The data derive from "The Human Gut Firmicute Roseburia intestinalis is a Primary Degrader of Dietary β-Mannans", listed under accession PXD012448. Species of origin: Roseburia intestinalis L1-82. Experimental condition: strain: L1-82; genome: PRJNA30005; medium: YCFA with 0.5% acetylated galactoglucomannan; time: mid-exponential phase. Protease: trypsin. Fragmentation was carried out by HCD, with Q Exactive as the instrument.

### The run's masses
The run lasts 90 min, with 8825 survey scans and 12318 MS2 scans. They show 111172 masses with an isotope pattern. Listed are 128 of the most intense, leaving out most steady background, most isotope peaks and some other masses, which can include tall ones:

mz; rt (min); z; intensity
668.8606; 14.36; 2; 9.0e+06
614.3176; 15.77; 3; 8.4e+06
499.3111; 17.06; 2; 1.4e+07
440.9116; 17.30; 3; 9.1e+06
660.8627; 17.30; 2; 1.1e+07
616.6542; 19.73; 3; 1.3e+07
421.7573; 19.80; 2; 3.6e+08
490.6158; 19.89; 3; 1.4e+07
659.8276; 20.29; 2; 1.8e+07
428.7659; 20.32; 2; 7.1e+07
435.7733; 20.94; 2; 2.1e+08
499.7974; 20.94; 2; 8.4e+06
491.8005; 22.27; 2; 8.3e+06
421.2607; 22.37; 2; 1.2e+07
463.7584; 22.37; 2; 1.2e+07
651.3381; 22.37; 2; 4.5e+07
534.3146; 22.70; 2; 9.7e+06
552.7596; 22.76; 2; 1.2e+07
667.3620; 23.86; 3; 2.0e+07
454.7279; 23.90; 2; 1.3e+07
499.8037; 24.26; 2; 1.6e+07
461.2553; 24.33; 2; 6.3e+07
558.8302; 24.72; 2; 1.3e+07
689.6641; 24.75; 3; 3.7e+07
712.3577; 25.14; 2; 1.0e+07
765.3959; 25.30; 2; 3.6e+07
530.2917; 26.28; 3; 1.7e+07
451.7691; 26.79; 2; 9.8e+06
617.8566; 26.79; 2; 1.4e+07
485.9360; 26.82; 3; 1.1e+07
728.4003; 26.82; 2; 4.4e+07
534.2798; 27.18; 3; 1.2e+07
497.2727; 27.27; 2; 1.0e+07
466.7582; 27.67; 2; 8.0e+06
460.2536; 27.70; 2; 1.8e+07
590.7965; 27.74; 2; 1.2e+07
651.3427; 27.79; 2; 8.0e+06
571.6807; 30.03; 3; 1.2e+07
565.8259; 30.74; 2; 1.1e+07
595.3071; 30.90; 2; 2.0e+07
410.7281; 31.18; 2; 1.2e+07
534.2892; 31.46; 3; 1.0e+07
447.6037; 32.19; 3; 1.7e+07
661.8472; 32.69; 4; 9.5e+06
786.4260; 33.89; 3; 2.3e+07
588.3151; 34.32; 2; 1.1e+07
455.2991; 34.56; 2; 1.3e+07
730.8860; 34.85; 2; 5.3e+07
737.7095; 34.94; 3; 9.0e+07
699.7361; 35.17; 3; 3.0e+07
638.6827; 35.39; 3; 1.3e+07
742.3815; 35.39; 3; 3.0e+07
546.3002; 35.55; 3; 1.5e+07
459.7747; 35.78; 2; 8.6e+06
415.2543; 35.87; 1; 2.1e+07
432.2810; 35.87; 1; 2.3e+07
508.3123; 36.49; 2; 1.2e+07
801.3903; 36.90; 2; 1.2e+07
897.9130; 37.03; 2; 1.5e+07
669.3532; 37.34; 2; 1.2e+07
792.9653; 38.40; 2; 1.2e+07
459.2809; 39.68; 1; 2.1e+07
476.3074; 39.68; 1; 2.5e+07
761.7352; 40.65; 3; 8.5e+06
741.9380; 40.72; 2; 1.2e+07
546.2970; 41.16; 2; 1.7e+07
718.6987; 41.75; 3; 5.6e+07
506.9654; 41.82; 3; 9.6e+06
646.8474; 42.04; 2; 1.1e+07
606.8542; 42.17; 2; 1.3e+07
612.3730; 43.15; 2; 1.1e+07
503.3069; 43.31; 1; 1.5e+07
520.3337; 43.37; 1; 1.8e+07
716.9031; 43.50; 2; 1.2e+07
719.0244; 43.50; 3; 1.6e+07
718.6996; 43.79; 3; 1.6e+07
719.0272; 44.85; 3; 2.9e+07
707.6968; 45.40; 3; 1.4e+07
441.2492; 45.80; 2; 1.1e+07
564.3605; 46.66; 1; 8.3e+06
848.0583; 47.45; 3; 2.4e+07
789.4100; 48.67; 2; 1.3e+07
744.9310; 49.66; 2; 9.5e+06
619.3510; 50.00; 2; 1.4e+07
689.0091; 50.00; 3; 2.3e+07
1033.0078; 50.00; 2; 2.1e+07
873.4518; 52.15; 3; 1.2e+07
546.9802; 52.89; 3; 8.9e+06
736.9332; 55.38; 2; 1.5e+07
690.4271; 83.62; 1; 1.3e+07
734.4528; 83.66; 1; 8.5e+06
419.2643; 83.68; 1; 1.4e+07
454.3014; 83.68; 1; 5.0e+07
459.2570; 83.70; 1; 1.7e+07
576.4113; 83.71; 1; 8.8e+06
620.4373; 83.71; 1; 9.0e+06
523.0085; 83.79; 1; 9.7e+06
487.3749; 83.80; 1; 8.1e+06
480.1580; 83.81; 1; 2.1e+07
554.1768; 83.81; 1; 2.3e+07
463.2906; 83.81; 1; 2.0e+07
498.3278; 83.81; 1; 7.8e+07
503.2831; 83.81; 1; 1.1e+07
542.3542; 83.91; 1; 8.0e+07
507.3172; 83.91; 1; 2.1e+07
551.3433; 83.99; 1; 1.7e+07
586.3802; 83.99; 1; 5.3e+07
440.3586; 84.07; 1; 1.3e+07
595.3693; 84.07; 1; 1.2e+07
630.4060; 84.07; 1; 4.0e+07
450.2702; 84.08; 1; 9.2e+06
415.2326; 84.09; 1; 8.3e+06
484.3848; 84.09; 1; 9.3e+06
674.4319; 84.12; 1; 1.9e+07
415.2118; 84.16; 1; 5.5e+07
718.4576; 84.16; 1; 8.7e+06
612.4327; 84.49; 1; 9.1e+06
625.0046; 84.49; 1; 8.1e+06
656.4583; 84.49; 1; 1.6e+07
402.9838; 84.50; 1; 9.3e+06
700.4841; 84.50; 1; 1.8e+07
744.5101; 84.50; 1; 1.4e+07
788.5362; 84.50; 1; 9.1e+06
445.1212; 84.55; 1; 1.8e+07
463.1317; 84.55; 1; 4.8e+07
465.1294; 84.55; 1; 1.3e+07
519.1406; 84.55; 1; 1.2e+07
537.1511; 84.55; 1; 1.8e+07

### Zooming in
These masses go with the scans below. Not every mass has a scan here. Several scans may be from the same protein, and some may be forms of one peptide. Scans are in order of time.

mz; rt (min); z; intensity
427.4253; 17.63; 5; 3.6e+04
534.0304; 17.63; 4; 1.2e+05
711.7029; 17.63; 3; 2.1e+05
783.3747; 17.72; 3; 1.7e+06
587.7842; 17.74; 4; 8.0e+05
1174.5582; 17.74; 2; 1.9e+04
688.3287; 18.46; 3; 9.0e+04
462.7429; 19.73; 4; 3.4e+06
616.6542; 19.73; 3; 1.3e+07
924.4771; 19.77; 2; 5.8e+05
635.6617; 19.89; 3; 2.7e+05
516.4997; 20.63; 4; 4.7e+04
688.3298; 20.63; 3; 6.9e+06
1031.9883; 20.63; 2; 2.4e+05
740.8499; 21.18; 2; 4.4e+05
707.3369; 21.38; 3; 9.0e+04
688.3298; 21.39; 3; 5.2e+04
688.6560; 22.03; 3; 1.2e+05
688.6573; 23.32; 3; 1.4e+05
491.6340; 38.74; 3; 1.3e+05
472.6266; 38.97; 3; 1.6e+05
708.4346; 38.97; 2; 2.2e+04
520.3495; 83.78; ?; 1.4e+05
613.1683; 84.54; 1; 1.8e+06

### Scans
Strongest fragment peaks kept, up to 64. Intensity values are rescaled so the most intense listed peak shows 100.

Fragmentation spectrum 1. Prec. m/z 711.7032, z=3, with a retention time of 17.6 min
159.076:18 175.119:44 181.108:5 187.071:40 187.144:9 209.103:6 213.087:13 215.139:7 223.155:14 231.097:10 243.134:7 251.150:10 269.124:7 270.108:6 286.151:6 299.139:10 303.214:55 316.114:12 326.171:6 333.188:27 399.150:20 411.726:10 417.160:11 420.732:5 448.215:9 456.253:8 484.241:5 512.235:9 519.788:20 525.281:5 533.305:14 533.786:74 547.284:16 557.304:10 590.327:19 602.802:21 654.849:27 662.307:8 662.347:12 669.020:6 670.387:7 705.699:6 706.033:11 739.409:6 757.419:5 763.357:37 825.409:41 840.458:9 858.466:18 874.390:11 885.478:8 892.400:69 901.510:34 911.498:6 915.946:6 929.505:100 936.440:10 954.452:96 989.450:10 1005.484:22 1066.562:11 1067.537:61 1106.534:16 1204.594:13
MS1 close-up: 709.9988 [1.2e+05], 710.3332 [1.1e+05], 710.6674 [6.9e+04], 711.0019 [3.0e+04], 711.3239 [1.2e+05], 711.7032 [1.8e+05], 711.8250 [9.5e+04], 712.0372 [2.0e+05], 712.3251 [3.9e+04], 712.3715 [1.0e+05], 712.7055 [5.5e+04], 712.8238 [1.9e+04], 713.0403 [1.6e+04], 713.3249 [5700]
Assignment: ERGITISTAHIEYETEKR
Estimated probability: 0.99
From: Elongation factor Tu (tuf, C7GG86)
Peaks accounted for: 175.119: y1, 303.214: y2, 533.305: y4, 662.347: y5, 825.409: y6, 954.452: y7, 1067.537: y8, 1204.594: y9, 602.802: y9^2, 286.151: b2, 456.253: b4, 557.304: b5, 670.387: b6, 757.419: b7, 858.466: b8, 929.505: b9, 1066.562: b10, 533.786: b10^2, 590.327: b11^2, 654.849: b12^2, 915.946: b16^2, 936.440: y7-H2O, 269.124: b2-NH3, 739.409: b7-H2O, 840.458: b8-H2O, 420.732: b8-H2O^2, 911.498: b9-H2O, 901.510: a9, 705.699: parent-H2O^3, 706.033: parent-NH3^3, 181.108: int. AH-CO, 187.144: int. IT-CO, 209.103: int. AH, 213.087: int. ET-H2O, 215.139: int. IT, 223.155: int. HI-CO, 231.097: int. ET, 243.134: int. IE, 251.150: int. HI

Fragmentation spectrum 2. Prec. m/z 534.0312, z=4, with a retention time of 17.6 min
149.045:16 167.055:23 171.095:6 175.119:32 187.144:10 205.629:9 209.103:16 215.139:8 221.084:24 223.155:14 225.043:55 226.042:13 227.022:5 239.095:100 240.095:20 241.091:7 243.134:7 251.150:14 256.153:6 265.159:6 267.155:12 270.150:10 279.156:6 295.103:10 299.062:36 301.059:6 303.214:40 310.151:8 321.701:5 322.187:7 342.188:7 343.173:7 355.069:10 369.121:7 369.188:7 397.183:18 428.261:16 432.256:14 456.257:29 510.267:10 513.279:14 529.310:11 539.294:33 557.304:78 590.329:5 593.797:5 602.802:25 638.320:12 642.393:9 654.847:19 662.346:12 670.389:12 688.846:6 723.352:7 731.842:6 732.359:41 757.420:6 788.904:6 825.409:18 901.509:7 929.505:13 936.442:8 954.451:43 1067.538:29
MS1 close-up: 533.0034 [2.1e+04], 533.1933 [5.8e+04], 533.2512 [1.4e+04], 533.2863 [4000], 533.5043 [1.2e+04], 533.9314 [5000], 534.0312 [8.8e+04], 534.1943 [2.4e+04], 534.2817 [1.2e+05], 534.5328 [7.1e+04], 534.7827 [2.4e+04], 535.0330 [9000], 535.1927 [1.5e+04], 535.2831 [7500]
Same neutral mass as scan 1, in a different charge state and at about the same time. Shared peaks include that scan's b12^2, y1, y2, y5, y6, y7, y8 and y9^2.
Assignment: ERGITISTAHIEYETEKR
Estimated probability: 0.99
From: Elongation factor Tu (tuf, C7GG86)
Peaks accounted for: 175.119: y1, 303.214: y2, 432.256: y3, 267.155: y4^2, 662.346: y5, 825.409: y6, 954.451: y7, 1067.538: y8, 602.802: y9^2, 638.320: y10^2, 688.846: y11^2, 732.359: y12^2, 788.904: y13^2, 343.173: b3, 456.257: b4, 557.304: b5, 279.156: b5^2, 670.389: b6, 757.420: b7, 929.505: b9, 590.329: b11^2, 654.847: b12^2, 936.442: y7-H2O, 593.797: y9-H2O^2, 723.352: y12-H2O^2, 539.294: b5-H2O, 270.150: b5-H2O^2, 428.261: a4, 529.310: a5, 642.393: a6, 901.509: a9, 187.144: int. IT-CO, 209.103: int. AH, 215.139: int. IT, 223.155: int. HI-CO, 243.134: int. IE, 251.150: int. HI, 310.151: int. TAH, 322.187: int. AHI, 397.183: int. STAH

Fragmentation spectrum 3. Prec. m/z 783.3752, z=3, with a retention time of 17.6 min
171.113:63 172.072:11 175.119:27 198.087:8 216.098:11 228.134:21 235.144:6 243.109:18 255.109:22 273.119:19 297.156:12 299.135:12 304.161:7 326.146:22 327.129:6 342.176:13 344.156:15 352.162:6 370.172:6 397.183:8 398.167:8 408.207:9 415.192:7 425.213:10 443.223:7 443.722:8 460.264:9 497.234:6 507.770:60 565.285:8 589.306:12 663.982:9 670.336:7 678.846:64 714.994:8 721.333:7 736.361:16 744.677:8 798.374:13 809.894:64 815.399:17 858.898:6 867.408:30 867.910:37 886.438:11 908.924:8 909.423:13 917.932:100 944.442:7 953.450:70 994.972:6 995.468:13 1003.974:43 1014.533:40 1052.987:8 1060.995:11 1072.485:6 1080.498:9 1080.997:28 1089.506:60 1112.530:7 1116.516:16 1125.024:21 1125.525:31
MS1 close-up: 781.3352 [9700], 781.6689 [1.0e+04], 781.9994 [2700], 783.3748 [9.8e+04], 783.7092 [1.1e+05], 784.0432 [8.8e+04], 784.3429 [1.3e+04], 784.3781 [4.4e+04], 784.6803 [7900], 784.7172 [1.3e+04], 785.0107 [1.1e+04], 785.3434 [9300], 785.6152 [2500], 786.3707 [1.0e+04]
Assignment: VAGNTATDFDNIDKAPEERER
Estimated probability: 0.99
From: Elongation factor Tu (tuf, C7GG86)
Peaks accounted for: 175.119: y1, 304.161: y2, 460.264: y3, 589.306: y4, 815.399: y6, 408.207: y6^2, 886.438: y7, 443.722: y7^2, 1014.533: y8, 507.770: y8^2, 565.285: y9^2, 678.846: y11^2, 736.361: y12^2, 809.894: y13^2, 867.408: y14^2, 917.932: y15^2, 953.450: y16^2, 1003.974: y17^2, 1060.995: y18^2, 1089.506: y19^2, 1125.024: y20^2, 171.113: b2, 228.134: b3, 342.176: b4, 443.223: b5, 798.374: y6-NH3, 1112.530: y9-NH3, 670.336: y11-NH3^2, 858.898: y14-NH3^2, 908.924: y15-H2O^2, 909.423: y15-NH3^2, 944.442: y16-H2O^2, 994.972: y17-H2O^2, 995.468: y17-NH3^2, 1080.498: y19-H2O^2, 1080.997: y19-NH3^2, 1116.516: y20-NH3^2, 425.213: b5-H2O, 497.234: b6-NH3, 172.072: int. GN, 198.087: int. NT-H2O, 216.098: int. NT, 243.109: int. AGN, 255.109: int. GNT-H2O, 273.119: int. GNT, 344.156: int. AGNT, 397.183: int. EER-H2O, 415.192: int. EER, 867.910: y14^2 13C, 1125.525: y20^2 13C

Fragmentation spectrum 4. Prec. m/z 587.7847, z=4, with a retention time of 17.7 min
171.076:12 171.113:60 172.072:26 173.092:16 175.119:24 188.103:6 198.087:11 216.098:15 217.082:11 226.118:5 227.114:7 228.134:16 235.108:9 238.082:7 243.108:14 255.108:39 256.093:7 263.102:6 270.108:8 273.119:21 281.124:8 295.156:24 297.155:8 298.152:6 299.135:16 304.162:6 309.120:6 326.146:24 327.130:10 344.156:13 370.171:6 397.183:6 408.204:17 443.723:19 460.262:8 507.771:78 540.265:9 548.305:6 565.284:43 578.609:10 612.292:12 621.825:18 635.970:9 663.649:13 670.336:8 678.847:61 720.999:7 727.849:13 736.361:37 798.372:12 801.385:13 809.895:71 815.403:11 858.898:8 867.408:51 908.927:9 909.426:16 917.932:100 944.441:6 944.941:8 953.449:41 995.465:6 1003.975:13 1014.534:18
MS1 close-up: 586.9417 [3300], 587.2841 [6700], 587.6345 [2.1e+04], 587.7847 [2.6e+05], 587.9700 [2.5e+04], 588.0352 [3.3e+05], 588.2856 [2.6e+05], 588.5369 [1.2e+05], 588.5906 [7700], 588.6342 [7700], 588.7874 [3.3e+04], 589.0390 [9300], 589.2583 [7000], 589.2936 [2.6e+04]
The same neutral mass as scan 3, in a different charge state and at about the same time. Recurring here: scan 3's y9^2, y11^2, y12^2, y13^2, y14^2, y15^2, y16^2 and y17^2.
Assignment: VAGNTATDFDNIDKAPEERER
Estimated probability: 0.99
From: Elongation factor Tu (tuf, C7GG86)
Peaks accounted for: 175.119: y1, 304.162: y2, 460.262: y3, 295.156: y4^2, 815.403: y6, 408.204: y6^2, 443.723: y7^2, 1014.534: y8, 507.771: y8^2, 565.284: y9^2, 621.825: y10^2, 678.847: y11^2, 736.361: y12^2, 809.895: y13^2, 540.265: y13^3, 867.408: y14^2, 578.609: y14^3, 917.932: y15^2, 612.292: y15^3, 953.449: y16^2, 635.970: y16^3, 1003.975: y17^2, 171.113: b2, 228.134: b3, 944.941: b18^2, 798.372: y6-NH3, 670.336: y11-NH3^2, 727.849: y12-NH3^2, 801.385: y13-NH3^2, 858.898: y14-NH3^2, 908.927: y15-H2O^2, 909.426: y15-NH3^2, 944.441: y16-H2O^2, 995.465: y17-NH3^2, 172.072: int. GN, 173.092: int. TA, 188.103: int. NT-CO, 198.087: int. NT-H2O, 216.098: int. NT, 217.082: int. TD, 235.108: int. DF-CO, 243.108: int. AGN, 255.108: int. GNT-H2O, 263.102: int. DF, 273.119: int. GNT, 344.156: int. AGNT

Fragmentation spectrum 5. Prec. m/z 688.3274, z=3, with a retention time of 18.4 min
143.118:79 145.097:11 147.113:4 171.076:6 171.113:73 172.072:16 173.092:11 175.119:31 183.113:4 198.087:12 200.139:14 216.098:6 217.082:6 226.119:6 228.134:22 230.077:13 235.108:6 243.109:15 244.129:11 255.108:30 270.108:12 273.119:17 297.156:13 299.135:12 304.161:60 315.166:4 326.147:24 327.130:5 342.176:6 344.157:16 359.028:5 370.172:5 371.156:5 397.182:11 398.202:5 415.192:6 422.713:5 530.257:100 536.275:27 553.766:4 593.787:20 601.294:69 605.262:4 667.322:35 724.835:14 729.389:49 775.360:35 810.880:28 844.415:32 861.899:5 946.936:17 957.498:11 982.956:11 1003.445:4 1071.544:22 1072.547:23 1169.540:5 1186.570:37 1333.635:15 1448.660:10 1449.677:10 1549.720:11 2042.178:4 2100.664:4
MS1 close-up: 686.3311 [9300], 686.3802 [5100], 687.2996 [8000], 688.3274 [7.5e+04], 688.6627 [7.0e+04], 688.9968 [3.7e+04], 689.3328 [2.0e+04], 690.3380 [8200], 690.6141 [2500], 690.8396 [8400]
Against scan 3, this peptide measures about 285.14 Da lighter. Shared peaks include scan 3's b2, b3, b4, y1 and y2. Moved by the same mass, divided by the ion's charge: scan 3's y6 to 530.257 (y4 here), y7 to 601.294 (y5 here), y8 to 729.389 (y6 here), y9^2 to 422.713 (y7^2 here), y11^2 to 536.275 (y9^2 here).
Assignment: VAGNTATDFDNIDKAPEER
Estimated probability: 0.99
From: Elongation factor Tu (tuf, C7GG86)
Peaks accounted for: 175.119: y1, 304.161: y2, 530.257: y4, 601.294: y5, 729.389: y6, 844.415: y7, 422.713: y7^2, 957.498: y8, 1071.544: y9, 536.275: y9^2, 1186.570: y10, 593.787: y10^2, 1333.635: y11, 667.322: y11^2, 1448.660: y12, 724.835: y12^2, 1549.720: y13, 775.360: y13^2, 810.880: y14^2, 946.936: y17^2, 171.113: b2, 228.134: b3, 342.176: b4, 415.192: y3-H2O, 1169.540: y10-NH3, 143.118: a2, 200.139: a3, 145.097: int. TA-CO, 172.072: int. GN, 173.092: int. TA, 198.087: int. NT-H2O, 216.098: int. NT, 217.082: int. TD, 230.077: int. DN, 243.109: int. AGN, 244.129: int. DK, 255.108: int. GNT-H2O, 273.119: int. GNT, 315.166: int. DKA, 344.157: int. AGNT, 1072.547: y9 13C

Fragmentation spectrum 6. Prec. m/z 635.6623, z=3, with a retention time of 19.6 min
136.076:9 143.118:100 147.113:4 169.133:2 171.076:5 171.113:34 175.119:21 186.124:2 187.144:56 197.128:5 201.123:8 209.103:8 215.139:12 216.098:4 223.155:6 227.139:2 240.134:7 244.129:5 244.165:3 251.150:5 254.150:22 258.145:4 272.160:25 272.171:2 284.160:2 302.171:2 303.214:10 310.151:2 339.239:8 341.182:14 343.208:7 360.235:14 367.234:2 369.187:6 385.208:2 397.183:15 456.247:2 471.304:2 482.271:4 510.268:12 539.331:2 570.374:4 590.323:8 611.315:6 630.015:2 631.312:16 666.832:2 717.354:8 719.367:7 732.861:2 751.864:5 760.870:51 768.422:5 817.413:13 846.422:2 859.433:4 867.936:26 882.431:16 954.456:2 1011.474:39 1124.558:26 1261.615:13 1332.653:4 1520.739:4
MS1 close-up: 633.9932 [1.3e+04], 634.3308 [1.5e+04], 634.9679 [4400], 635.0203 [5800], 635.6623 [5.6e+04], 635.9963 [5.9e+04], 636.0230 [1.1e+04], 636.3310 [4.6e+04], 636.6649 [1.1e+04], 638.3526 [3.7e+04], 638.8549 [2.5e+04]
Assignment: GITISTAHIEYETEK[Carbamidomethyl]R
Estimated probability: 0.70
From: Elongation factor Tu (tuf, C7GG86), if the peptide is right
Peaks accounted for: 175.119: y1, 360.235: y2, 590.323: y4, 719.367: y5, 882.431: y6, 1011.474: y7, 1124.558: y8, 1261.615: y9, 631.312: y9^2, 1332.653: y10, 666.832: y10^2, 717.354: y11^2, 1520.739: y12, 760.870: y12^2, 817.413: y13^2, 867.936: y14^2, 171.113: b2, 272.160: b3, 343.208: y2-NH3, 751.864: y12-H2O^2, 254.150: b3-H2O, 367.234: b4-H2O, 143.118: a2, 244.165: a3, 187.144: int. IT-CO, 197.128: int. IT-H2O, 201.123: int. IS, 209.103: int. AH, 215.139: int. IT, 223.155: int. HI-CO, 251.150: int. HI, 284.160: int. TIS-H2O, 302.171: int. TIS, 310.151: int. TAH, 397.183: int. STAH, 136.076: imm(Y)

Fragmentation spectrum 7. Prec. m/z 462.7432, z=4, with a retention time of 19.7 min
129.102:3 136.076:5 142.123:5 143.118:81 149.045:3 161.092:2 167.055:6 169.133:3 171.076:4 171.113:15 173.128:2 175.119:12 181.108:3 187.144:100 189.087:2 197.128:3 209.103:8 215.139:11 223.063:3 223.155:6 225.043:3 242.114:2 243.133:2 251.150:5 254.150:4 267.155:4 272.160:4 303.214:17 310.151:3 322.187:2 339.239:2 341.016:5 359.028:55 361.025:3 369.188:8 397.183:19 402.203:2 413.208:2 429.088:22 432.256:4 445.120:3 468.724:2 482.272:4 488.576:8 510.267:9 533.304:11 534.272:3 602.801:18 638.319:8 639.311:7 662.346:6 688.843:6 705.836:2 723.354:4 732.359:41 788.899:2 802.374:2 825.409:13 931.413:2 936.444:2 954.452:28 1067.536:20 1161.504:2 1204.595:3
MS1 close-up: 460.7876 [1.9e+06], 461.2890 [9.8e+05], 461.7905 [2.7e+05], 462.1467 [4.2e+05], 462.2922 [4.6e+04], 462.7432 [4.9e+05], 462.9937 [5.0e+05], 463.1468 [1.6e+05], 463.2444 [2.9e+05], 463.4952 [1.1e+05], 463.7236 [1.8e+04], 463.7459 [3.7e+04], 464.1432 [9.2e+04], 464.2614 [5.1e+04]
Relative to scan 1, the neutral mass is about 285.14 Da lighter. Recurring here: that scan's y2, y4, y5, y6, y7, y8, y9 and y9^2. Shifted by that mass: scan 1's b4 to 171.113 (b2 here), b5 to 272.160 (b3 here).
Assignment: GITISTAHIEYETEKR
Estimated probability: 0.99
From: Elongation factor Tu (tuf, C7GG86)
Peaks accounted for: 175.119: y1, 303.214: y2, 432.256: y3, 533.304: y4, 267.155: y4^2, 662.346: y5, 825.409: y6, 413.208: y6^2, 954.452: y7, 1067.536: y8, 534.272: y8^2, 1204.595: y9, 602.801: y9^2, 402.203: y9^3, 638.319: y10^2, 688.843: y11^2, 732.359: y12^2, 488.576: y12^3, 788.899: y13^2, 171.113: b2, 272.160: b3, 936.444: y7-H2O, 468.724: y7-H2O^2, 723.354: y12-H2O^2, 254.150: b3-H2O, 143.118: a2, 161.092: int. ST-CO, 171.076: int. ST-H2O, 181.108: int. AH-CO, 187.144: int. IT-CO, 189.087: int. ST, 197.128: int. IT-H2O, 209.103: int. AH, 215.139: int. IT, 223.155: int. HI-CO, 243.133: int. IE, 251.150: int. HI, 310.151: int. TAH, 322.187: int. AHI, 397.183: int. STAH, 136.076: imm(Y)

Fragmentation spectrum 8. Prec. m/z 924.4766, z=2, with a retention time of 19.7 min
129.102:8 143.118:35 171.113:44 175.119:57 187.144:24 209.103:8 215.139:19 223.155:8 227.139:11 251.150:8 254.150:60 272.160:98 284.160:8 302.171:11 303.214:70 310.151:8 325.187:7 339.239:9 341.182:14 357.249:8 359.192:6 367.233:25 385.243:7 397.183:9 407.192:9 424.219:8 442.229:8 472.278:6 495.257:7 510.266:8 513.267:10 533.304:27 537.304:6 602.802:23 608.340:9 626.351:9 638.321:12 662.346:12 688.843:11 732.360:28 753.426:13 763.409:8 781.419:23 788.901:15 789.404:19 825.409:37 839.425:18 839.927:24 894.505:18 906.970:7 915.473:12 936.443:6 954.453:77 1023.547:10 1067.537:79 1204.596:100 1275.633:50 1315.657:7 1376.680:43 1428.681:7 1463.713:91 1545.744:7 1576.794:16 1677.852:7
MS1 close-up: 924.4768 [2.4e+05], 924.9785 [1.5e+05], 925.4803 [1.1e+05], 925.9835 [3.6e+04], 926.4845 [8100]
Same neutral mass as scan 7, in a different charge state and at about the same time. Shared peaks include that scan's y7, y8, y9, y9^2, y10^2, y11^2, y12^2 and y13^2.
Assignment: GITISTAHIEYETEKR
Estimated probability: 0.99
From: Elongation factor Tu (tuf, C7GG86)
Peaks accounted for: 175.119: y1, 303.214: y2, 533.304: y4, 662.346: y5, 825.409: y6, 954.453: y7, 1067.537: y8, 1204.596: y9, 602.802: y9^2, 1275.633: y10, 638.321: y10^2, 1376.680: y11, 688.843: y11^2, 1463.713: y12, 732.360: y12^2, 1576.794: y13, 788.901: y13^2, 1677.852: y14, 839.425: y14^2, 171.113: b2, 272.160: b3, 385.243: b4, 472.278: b5, 781.419: b8, 894.505: b9, 1023.547: b10, 1315.657: b12, 1545.744: b14, 936.443: y7-H2O, 254.150: b3-H2O, 367.233: b4-H2O, 626.351: b7-H2O, 763.409: b8-H2O, 143.118: a2, 357.249: a4, 753.426: a8, 915.473: parent-H2O^2, 187.144: int. IT-CO, 209.103: int. AH, 215.139: int. IT, 223.155: int. HI-CO, 251.150: int. HI, 284.160: int. TIS-H2O, 302.171: int. TIS, 310.151: int. TAH, 341.182: int. TEK-H2O, 359.192: int. TEK, 397.183: int. STAH, 789.404: y13^2 13C, 839.927: y14^2 13C

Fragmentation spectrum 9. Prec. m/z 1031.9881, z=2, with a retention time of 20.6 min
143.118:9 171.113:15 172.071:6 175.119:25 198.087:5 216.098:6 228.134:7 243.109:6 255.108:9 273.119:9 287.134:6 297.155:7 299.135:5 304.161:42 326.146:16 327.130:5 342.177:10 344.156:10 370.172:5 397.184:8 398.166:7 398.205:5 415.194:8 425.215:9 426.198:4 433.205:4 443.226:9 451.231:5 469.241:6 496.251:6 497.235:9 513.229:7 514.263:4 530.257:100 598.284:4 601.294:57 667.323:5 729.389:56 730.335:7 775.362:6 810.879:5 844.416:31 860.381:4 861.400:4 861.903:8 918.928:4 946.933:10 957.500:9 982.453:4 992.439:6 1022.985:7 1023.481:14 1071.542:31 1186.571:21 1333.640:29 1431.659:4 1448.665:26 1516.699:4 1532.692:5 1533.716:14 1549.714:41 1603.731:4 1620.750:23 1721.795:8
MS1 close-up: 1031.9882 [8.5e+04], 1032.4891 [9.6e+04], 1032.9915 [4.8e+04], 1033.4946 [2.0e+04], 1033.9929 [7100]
The same neutral mass as scan 5, at another charge, but 2 min later. The peaks in common include scan 5's y10, y11, y11^2, y12, y13, y13^2, y14^2 and y17^2.
Assignment: VAGNTATDFDNIDKAPEER
Estimated probability: 0.99
From: Elongation factor Tu (tuf, C7GG86)
Peaks accounted for: 175.119: y1, 304.161: y2, 433.205: y3, 530.257: y4, 601.294: y5, 729.389: y6, 844.416: y7, 957.500: y8, 1071.542: y9, 1186.571: y10, 1333.640: y11, 667.323: y11^2, 1448.665: y12, 1549.714: y13, 775.362: y13^2, 1620.750: y14, 810.879: y14^2, 1721.795: y15, 861.400: y15^2, 946.933: y17^2, 982.453: y18^2, 171.113: b2, 228.134: b3, 342.177: b4, 443.226: b5, 514.263: b6, 730.335: b8, 992.439: b10, 1533.716: b15, 287.134: y2-NH3, 415.194: y3-H2O, 513.229: y4-NH3, 1532.692: y13-NH3, 1603.731: y14-NH3, 425.215: b5-H2O, 426.198: b5-NH3, 496.251: b6-H2O, 497.235: b6-NH3, 598.284: b7-NH3, 860.381: b9-NH3, 1516.699: b15-NH3, 143.118: a2, 1022.985: parent-H2O^2, 1023.481: parent-NH3^2, 172.071: int. GN, 198.087: int. NT-H2O, 216.098: int. NT, 243.109: int. AGN, 255.108: int. GNT-H2O, 273.119: int. GNT, 344.156: int. AGNT, 861.903: y15^2 13C

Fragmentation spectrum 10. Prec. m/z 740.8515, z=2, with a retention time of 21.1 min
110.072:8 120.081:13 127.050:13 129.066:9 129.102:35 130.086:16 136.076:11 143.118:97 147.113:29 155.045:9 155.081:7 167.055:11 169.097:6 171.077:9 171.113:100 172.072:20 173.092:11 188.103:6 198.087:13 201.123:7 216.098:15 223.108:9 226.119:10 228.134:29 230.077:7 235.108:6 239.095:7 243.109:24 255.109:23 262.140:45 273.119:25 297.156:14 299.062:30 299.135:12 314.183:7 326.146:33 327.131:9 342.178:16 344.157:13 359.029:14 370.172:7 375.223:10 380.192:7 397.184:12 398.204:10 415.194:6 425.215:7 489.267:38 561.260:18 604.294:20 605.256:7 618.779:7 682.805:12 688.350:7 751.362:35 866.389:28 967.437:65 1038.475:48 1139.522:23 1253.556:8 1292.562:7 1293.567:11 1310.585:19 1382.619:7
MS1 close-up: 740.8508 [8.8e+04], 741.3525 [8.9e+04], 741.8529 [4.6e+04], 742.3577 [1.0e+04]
Against scan 5, the neutral mass is about 582.27 Da lighter. The peaks in common include that scan's b2, b3 and b4. Shifted by that mass: that scan's y6 to 147.113 (y1 here), y7 to 262.140 (y2 here), y8 to 375.223 (y3 here), y9 to 489.267 (y4 here), y10 to 604.294 (y5 here).
Assignment: VAGNTATDFDNIDK
Estimated probability: 0.99
From: Elongation factor Tu (tuf, C7GG86)
Peaks accounted for: 147.113: y1, 262.140: y2, 375.223: y3, 489.267: y4, 604.294: y5, 751.362: y6, 866.389: y7, 967.437: y8, 1038.475: y9, 1139.522: y10, 1253.556: y11, 1310.585: y12, 171.113: b2, 228.134: b3, 342.178: b4, 129.102: y1-H2O, 130.086: y1-NH3, 561.260: y10-H2O^2, 1293.567: y12-NH3, 682.805: y13-NH3^2, 425.215: b5-H2O, 143.118: a2, 314.183: a4, 129.066: int. AG, 155.081: int. TA-H2O, 172.072: int. GN, 173.092: int. TA, 188.103: int. NT-CO, 198.087: int. NT-H2O, 216.098: int. NT, 230.077: int. DN, 243.109: int. AGN, 255.109: int. GNT-H2O, 273.119: int. GNT, 344.157: int. AGNT, 120.081: imm(F)

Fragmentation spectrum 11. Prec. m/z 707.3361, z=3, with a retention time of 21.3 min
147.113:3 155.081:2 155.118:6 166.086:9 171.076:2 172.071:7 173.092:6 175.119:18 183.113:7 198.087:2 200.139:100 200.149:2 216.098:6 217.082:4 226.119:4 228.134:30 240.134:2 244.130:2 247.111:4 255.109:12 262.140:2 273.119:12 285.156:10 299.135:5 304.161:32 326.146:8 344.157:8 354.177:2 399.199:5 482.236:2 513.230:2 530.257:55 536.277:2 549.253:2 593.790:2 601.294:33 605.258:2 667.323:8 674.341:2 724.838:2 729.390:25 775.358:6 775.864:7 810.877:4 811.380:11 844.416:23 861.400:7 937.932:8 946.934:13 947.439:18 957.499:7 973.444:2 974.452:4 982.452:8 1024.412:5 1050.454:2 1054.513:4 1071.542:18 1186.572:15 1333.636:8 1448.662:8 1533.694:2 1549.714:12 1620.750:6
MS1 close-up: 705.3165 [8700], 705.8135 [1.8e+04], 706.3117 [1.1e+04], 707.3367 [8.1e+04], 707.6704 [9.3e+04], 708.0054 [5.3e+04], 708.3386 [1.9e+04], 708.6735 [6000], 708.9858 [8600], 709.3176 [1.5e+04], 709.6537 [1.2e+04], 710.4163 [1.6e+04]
Compared with scan 9, the neutral mass is about 57.02 Da heavier. Shared peaks include that scan's y12, y13, y13^2, y14, y14^2, y15^2, y17^2 and y18^2. Shifted by that mass: that scan's b2 to 228.134, b3 to 285.156, b4 to 399.199.
Assignment: [Carbamidomethyl]-VAGNTATDFDNIDKAPEER
Estimated probability: 0.85
From: Elongation factor Tu (tuf, C7GG86)
Peaks accounted for: 175.119: y1, 304.161: y2, 530.257: y4, 601.294: y5, 729.390: y6, 844.416: y7, 957.499: y8, 1071.542: y9, 536.277: y9^2, 1186.572: y10, 593.790: y10^2, 1333.636: y11, 667.323: y11^2, 1448.662: y12, 724.838: y12^2, 1549.714: y13, 775.358: y13^2, 1620.750: y14, 810.877: y14^2, 861.400: y15^2, 946.934: y17^2, 982.452: y18^2, 228.134: b2, 285.156: b3, 399.199: b4, 973.444: b18^2, 513.230: y4-NH3, 1054.513: y9-NH3, 937.932: y17-H2O^2, 482.236: b5-H2O, 200.139: a2, 155.081: int. TA-H2O, 172.071: int. GN, 173.092: int. TA, 198.087: int. NT-H2O, 216.098: int. NT, 217.082: int. TD, 244.130: int. DK, 255.109: int. GNT-H2O, 273.119: int. GNT, 344.157: int. AGNT, 775.864: y13^2 13C, 947.439: y17^2 13C

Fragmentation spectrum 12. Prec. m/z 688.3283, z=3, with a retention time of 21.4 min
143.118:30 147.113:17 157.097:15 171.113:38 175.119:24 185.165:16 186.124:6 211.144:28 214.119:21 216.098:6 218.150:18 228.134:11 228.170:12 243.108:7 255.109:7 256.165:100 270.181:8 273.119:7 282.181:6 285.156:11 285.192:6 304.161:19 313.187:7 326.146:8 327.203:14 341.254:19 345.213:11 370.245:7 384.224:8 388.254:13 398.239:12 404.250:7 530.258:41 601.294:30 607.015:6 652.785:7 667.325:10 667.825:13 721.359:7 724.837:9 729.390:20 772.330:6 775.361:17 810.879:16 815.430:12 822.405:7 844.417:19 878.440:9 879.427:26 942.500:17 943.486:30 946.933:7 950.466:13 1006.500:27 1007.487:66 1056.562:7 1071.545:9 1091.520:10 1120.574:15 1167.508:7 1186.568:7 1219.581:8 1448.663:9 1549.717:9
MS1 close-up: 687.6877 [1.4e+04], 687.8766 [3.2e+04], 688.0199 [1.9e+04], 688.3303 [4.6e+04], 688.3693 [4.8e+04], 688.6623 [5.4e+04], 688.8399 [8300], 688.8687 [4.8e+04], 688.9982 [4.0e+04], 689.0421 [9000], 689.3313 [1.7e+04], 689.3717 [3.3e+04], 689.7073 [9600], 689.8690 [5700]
Same neutral mass as scan 9, in a different charge state. The peaks in common include that scan's y9, y10, y11^2, y12, y13, y13^2, y14^2 and y17^2.
Assignment: VAGNTATDFDNIDKAPEER
Estimated probability: 0.99
From: Elongation factor Tu (tuf, C7GG86)
Peaks accounted for: 175.119: y1, 304.161: y2, 530.258: y4, 601.294: y5, 729.390: y6, 844.417: y7, 1071.545: y9, 1186.568: y10, 667.325: y11^2, 1448.663: y12, 724.837: y12^2, 1549.717: y13, 775.361: y13^2, 810.879: y14^2, 946.933: y17^2, 171.113: b2, 228.134: b3, 143.118: a2, 243.108: int. AGN, 255.109: int. GNT-H2O, 273.119: int. GNT, 667.825: y11^2 13C
Likely interfering peptide: VGVIGAGTM[Oxidation]GQGIAK [z=2] - 147.113: y1, 157.097: b2, 218.150: y2, 256.165: b3, 388.254: y4, 878.440: y9, 1006.500: y11

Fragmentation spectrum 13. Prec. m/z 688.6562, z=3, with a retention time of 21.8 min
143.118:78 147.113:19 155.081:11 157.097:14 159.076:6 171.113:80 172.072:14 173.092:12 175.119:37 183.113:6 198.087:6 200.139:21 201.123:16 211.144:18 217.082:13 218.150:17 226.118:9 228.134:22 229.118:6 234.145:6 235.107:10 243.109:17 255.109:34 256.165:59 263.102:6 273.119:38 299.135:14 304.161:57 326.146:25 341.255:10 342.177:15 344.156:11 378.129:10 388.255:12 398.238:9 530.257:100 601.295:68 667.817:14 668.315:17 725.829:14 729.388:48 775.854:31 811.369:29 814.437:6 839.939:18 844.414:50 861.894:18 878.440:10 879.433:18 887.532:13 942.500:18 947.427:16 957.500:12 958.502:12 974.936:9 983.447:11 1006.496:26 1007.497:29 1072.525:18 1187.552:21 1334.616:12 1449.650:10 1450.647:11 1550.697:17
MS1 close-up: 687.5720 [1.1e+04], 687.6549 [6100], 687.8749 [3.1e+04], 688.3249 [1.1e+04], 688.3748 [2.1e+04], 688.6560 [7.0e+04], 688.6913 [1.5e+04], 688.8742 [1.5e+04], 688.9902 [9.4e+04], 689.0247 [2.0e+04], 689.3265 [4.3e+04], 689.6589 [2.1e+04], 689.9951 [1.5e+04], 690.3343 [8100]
Compared with scan 12, the neutral mass is about 0.98 Da heavier. The peaks in common include scan 12's b2, b3, y1, y2, y4, y5, y6 and y7. Moved by the same mass, divided by the ion's charge: scan 12's y9 to 1072.525, y10 to 1187.552, y11^2 to 667.817, y12 to 1449.650, y13 to 1550.697.
Assignment: VAGNTATDFDN[Deamidated]IDKAPEER
Estimated probability: 0.99
From: Elongation factor Tu (tuf, C7GG86)
Peaks accounted for: 175.119: y1, 304.161: y2, 530.257: y4, 601.295: y5, 729.388: y6, 844.414: y7, 957.500: y8, 1072.525: y9, 1187.552: y10, 1334.616: y11, 667.817: y11^2, 1449.650: y12, 1550.697: y13, 775.854: y13^2, 811.369: y14^2, 861.894: y15^2, 947.427: y17^2, 171.113: b2, 228.134: b3, 342.177: b4, 143.118: a2, 200.139: a3, 155.081: int. TA-H2O, 172.072: int. GN, 173.092: int. TA, 201.123: int. N[Deamidated]I-CO, 217.082: int. TD, 229.118: int. N[Deamidated]I, 235.107: int. DF-CO, 243.109: int. AGN, 255.109: int. GNT-H2O, 263.102: int. DF, 273.119: int. GNT, 344.156: int. AGNT, 378.129: int. DFD, 668.315: y11^2 13C, 958.502: y8 13C, 1450.647: y12 13C

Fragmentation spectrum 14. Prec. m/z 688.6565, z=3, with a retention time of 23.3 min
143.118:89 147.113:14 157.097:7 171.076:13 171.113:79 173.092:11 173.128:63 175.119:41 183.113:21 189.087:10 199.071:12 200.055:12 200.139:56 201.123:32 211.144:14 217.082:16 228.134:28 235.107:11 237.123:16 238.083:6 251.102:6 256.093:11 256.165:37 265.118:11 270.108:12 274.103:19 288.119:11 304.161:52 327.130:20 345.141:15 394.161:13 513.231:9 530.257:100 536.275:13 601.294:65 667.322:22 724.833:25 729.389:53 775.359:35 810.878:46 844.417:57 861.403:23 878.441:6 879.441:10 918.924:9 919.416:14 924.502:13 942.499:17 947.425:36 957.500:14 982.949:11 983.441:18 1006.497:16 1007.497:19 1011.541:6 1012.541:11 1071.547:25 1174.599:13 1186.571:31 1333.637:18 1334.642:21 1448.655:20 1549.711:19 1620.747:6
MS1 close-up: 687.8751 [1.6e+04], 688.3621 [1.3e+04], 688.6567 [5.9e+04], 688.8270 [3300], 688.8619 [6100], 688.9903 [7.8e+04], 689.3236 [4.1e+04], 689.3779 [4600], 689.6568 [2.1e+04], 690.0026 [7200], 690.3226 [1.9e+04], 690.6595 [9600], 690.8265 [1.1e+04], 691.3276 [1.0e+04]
Same precursor as scan 13. A modification may sit on another residue here, which would move the fragments between the two sites. Shared peaks include scan 13's y1, y2, y4, y5, y6, y7, y8 and y17^2.
Assignment: VAGN[Deamidated]TATDFDNIDKAPEER
Estimated probability: 0.99
From: Elongation factor Tu (tuf, C7GG86)
Peaks accounted for: 175.119: y1, 304.161: y2, 530.257: y4, 601.294: y5, 729.389: y6, 844.417: y7, 957.500: y8, 1071.547: y9, 536.275: y9^2, 1186.571: y10, 1333.637: y11, 667.322: y11^2, 1448.655: y12, 724.833: y12^2, 1549.711: y13, 775.359: y13^2, 1620.747: y14, 810.878: y14^2, 861.403: y15^2, 918.924: y16^2, 947.425: y17^2, 982.949: y18^2, 171.113: b2, 228.134: b3, 513.231: y4-NH3, 143.118: a2, 200.139: a3, 173.092: int. TA, 189.087: int. N[Deamidated]T-CO, 199.071: int. N[Deamidated]T-H2O, 217.082: int. N[Deamidated]T, 256.093: int. GN[Deamidated]T-H2O, 270.108: int. N[Deamidated]TA-H2O, 274.103: int. GN[Deamidated]T, 288.119: int. N[Deamidated]TA, 345.141: int. AGN[Deamidated]T, 1334.642: y11 13C

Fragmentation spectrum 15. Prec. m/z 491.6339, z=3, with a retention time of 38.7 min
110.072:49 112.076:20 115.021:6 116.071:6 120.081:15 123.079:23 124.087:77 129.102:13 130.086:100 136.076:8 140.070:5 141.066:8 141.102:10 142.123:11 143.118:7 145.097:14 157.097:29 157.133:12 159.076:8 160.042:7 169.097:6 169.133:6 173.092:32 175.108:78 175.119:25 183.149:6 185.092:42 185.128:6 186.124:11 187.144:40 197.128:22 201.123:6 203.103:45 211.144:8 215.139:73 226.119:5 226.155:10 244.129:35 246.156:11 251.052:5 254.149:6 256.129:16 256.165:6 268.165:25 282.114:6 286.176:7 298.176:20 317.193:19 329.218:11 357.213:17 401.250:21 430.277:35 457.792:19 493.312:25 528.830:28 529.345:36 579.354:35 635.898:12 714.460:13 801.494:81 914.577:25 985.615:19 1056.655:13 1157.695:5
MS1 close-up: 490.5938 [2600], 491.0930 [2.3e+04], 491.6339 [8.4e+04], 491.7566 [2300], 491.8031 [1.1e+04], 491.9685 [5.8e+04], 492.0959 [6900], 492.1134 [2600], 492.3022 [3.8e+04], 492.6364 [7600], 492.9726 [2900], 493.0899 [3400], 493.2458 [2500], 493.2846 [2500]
Assignment: TTLTAAISK[Carbamidomethyl]VLAAR
Estimated probability: 0.75
From: Elongation factor Tu (tuf, C7GG86), if the peptide is right
Peaks accounted for: 175.119: y1, 246.156: y2, 317.193: y3, 430.277: y4, 529.345: y5, 714.460: y6, 801.494: y7, 401.250: y7^2, 914.577: y8, 457.792: y8^2, 985.615: y9, 493.312: y9^2, 1056.655: y10, 528.830: y10^2, 1157.695: y11, 579.354: y11^2, 635.898: y12^2, 203.103: b2, 185.092: b2-H2O, 298.176: b3-H2O, 175.108: a2, 145.097: int. TA-CO, 157.133: int. AI-CO, 173.092: int. TA, 185.128: int. AI, 187.144: int. TL-CO, 197.128: int. TL-H2O, 201.123: int. IS, 215.139: int. TL, 226.119: int. TAA-H2O, 244.129: int. TAA, 256.165: int. AAI, 268.165: int. LTA-H2O, 286.176: int. LTA, 357.213: int. LTAA

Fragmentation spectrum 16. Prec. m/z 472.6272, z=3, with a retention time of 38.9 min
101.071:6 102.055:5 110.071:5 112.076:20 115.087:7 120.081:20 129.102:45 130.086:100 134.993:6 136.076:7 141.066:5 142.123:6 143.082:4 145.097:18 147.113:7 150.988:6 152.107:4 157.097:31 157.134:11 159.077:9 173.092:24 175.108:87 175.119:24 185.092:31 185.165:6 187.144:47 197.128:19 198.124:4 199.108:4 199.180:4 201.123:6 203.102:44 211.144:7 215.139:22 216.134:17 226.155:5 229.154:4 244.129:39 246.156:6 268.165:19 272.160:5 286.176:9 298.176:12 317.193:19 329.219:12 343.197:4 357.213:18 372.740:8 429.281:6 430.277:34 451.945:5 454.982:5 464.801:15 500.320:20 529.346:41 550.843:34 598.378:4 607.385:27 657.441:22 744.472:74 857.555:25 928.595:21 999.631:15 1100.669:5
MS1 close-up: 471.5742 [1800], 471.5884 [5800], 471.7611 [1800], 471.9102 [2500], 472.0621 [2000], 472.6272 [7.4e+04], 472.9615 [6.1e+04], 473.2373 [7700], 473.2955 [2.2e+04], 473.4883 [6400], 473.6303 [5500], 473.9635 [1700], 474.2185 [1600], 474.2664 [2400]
Assignment: TTLTAAISKVLAAR
Estimated probability: 0.99
From: Elongation factor Tu (tuf, C7GG86)
Peaks accounted for: 175.119: y1, 246.156: y2, 317.193: y3, 430.277: y4, 529.346: y5, 657.441: y6, 744.472: y7, 372.740: y7^2, 857.555: y8, 429.281: y8^2, 928.595: y9, 464.801: y9^2, 999.631: y10, 500.320: y10^2, 1100.669: y11, 550.843: y11^2, 607.385: y12^2, 203.102: b2, 598.378: y12-H2O^2, 185.092: b2-H2O, 298.176: b3-H2O, 175.108: a2, 115.087: int. AA-CO, 143.082: int. AA, 145.097: int. TA-CO, 173.092: int. TA, 187.144: int. TL-CO, 197.128: int. TL-H2O, 198.124: int. SK-H2O, 201.123: int. IS, 215.139: int. TL, 216.134: int. SK, 244.129: int. TAA, 268.165: int. LTA-H2O, 272.160: int. AIS, 286.176: int. LTA, 329.219: int. ISK, 343.197: int. AAIS, 357.213: int. LTAA

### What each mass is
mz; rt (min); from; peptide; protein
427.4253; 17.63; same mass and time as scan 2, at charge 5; ERGITISTAHIEYETEKR; tuf
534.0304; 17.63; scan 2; ERGITISTAHIEYETEKR; tuf
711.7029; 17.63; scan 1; ERGITISTAHIEYETEKR; tuf
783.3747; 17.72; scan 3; VAGNTATDFDNIDKAPEERER; tuf
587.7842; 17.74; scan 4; VAGNTATDFDNIDKAPEERER; tuf
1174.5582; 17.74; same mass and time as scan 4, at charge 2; VAGNTATDFDNIDKAPEERER; tuf
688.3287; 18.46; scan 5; VAGNTATDFDNIDKAPEER; tuf
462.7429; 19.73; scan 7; GITISTAHIEYETEKR; tuf
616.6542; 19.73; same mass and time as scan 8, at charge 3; GITISTAHIEYETEKR; tuf
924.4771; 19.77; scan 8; GITISTAHIEYETEKR; tuf
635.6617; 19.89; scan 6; GITISTAHIEYETEK[Carbamidomethyl]R (uncertain); tuf, if the peptide is right
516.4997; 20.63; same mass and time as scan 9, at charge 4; VAGNTATDFDNIDKAPEER; tuf
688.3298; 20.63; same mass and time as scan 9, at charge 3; VAGNTATDFDNIDKAPEER; tuf
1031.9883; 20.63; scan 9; VAGNTATDFDNIDKAPEER; tuf
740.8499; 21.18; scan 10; VAGNTATDFDNIDK; tuf
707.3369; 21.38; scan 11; [Carbamidomethyl]-VAGNTATDFDNIDKAPEER; tuf
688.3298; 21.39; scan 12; VAGNTATDFDNIDKAPEER; tuf
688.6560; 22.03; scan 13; VAGNTATDFDN[Deamidated]IDKAPEER; tuf
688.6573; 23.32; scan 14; VAGN[Deamidated]TATDFDNIDKAPEER; tuf
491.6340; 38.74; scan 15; TTLTAAISK[Carbamidomethyl]VLAAR (uncertain); tuf, if the peptide is right
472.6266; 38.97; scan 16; TTLTAAISKVLAAR; tuf
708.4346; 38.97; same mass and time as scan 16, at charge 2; TTLTAAISKVLAAR; tuf
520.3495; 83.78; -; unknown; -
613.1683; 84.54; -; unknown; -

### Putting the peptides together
- Scans 1, 2, 3, 4, 5, 7, 8, 9, 10, 11, 12, 13, 14 and 16: 6 peptides of Elongation factor Tu (tuf, C7GG86). These scans cover residues 26-76 of its 395 residues. Scans 6 and 15 may belong here too.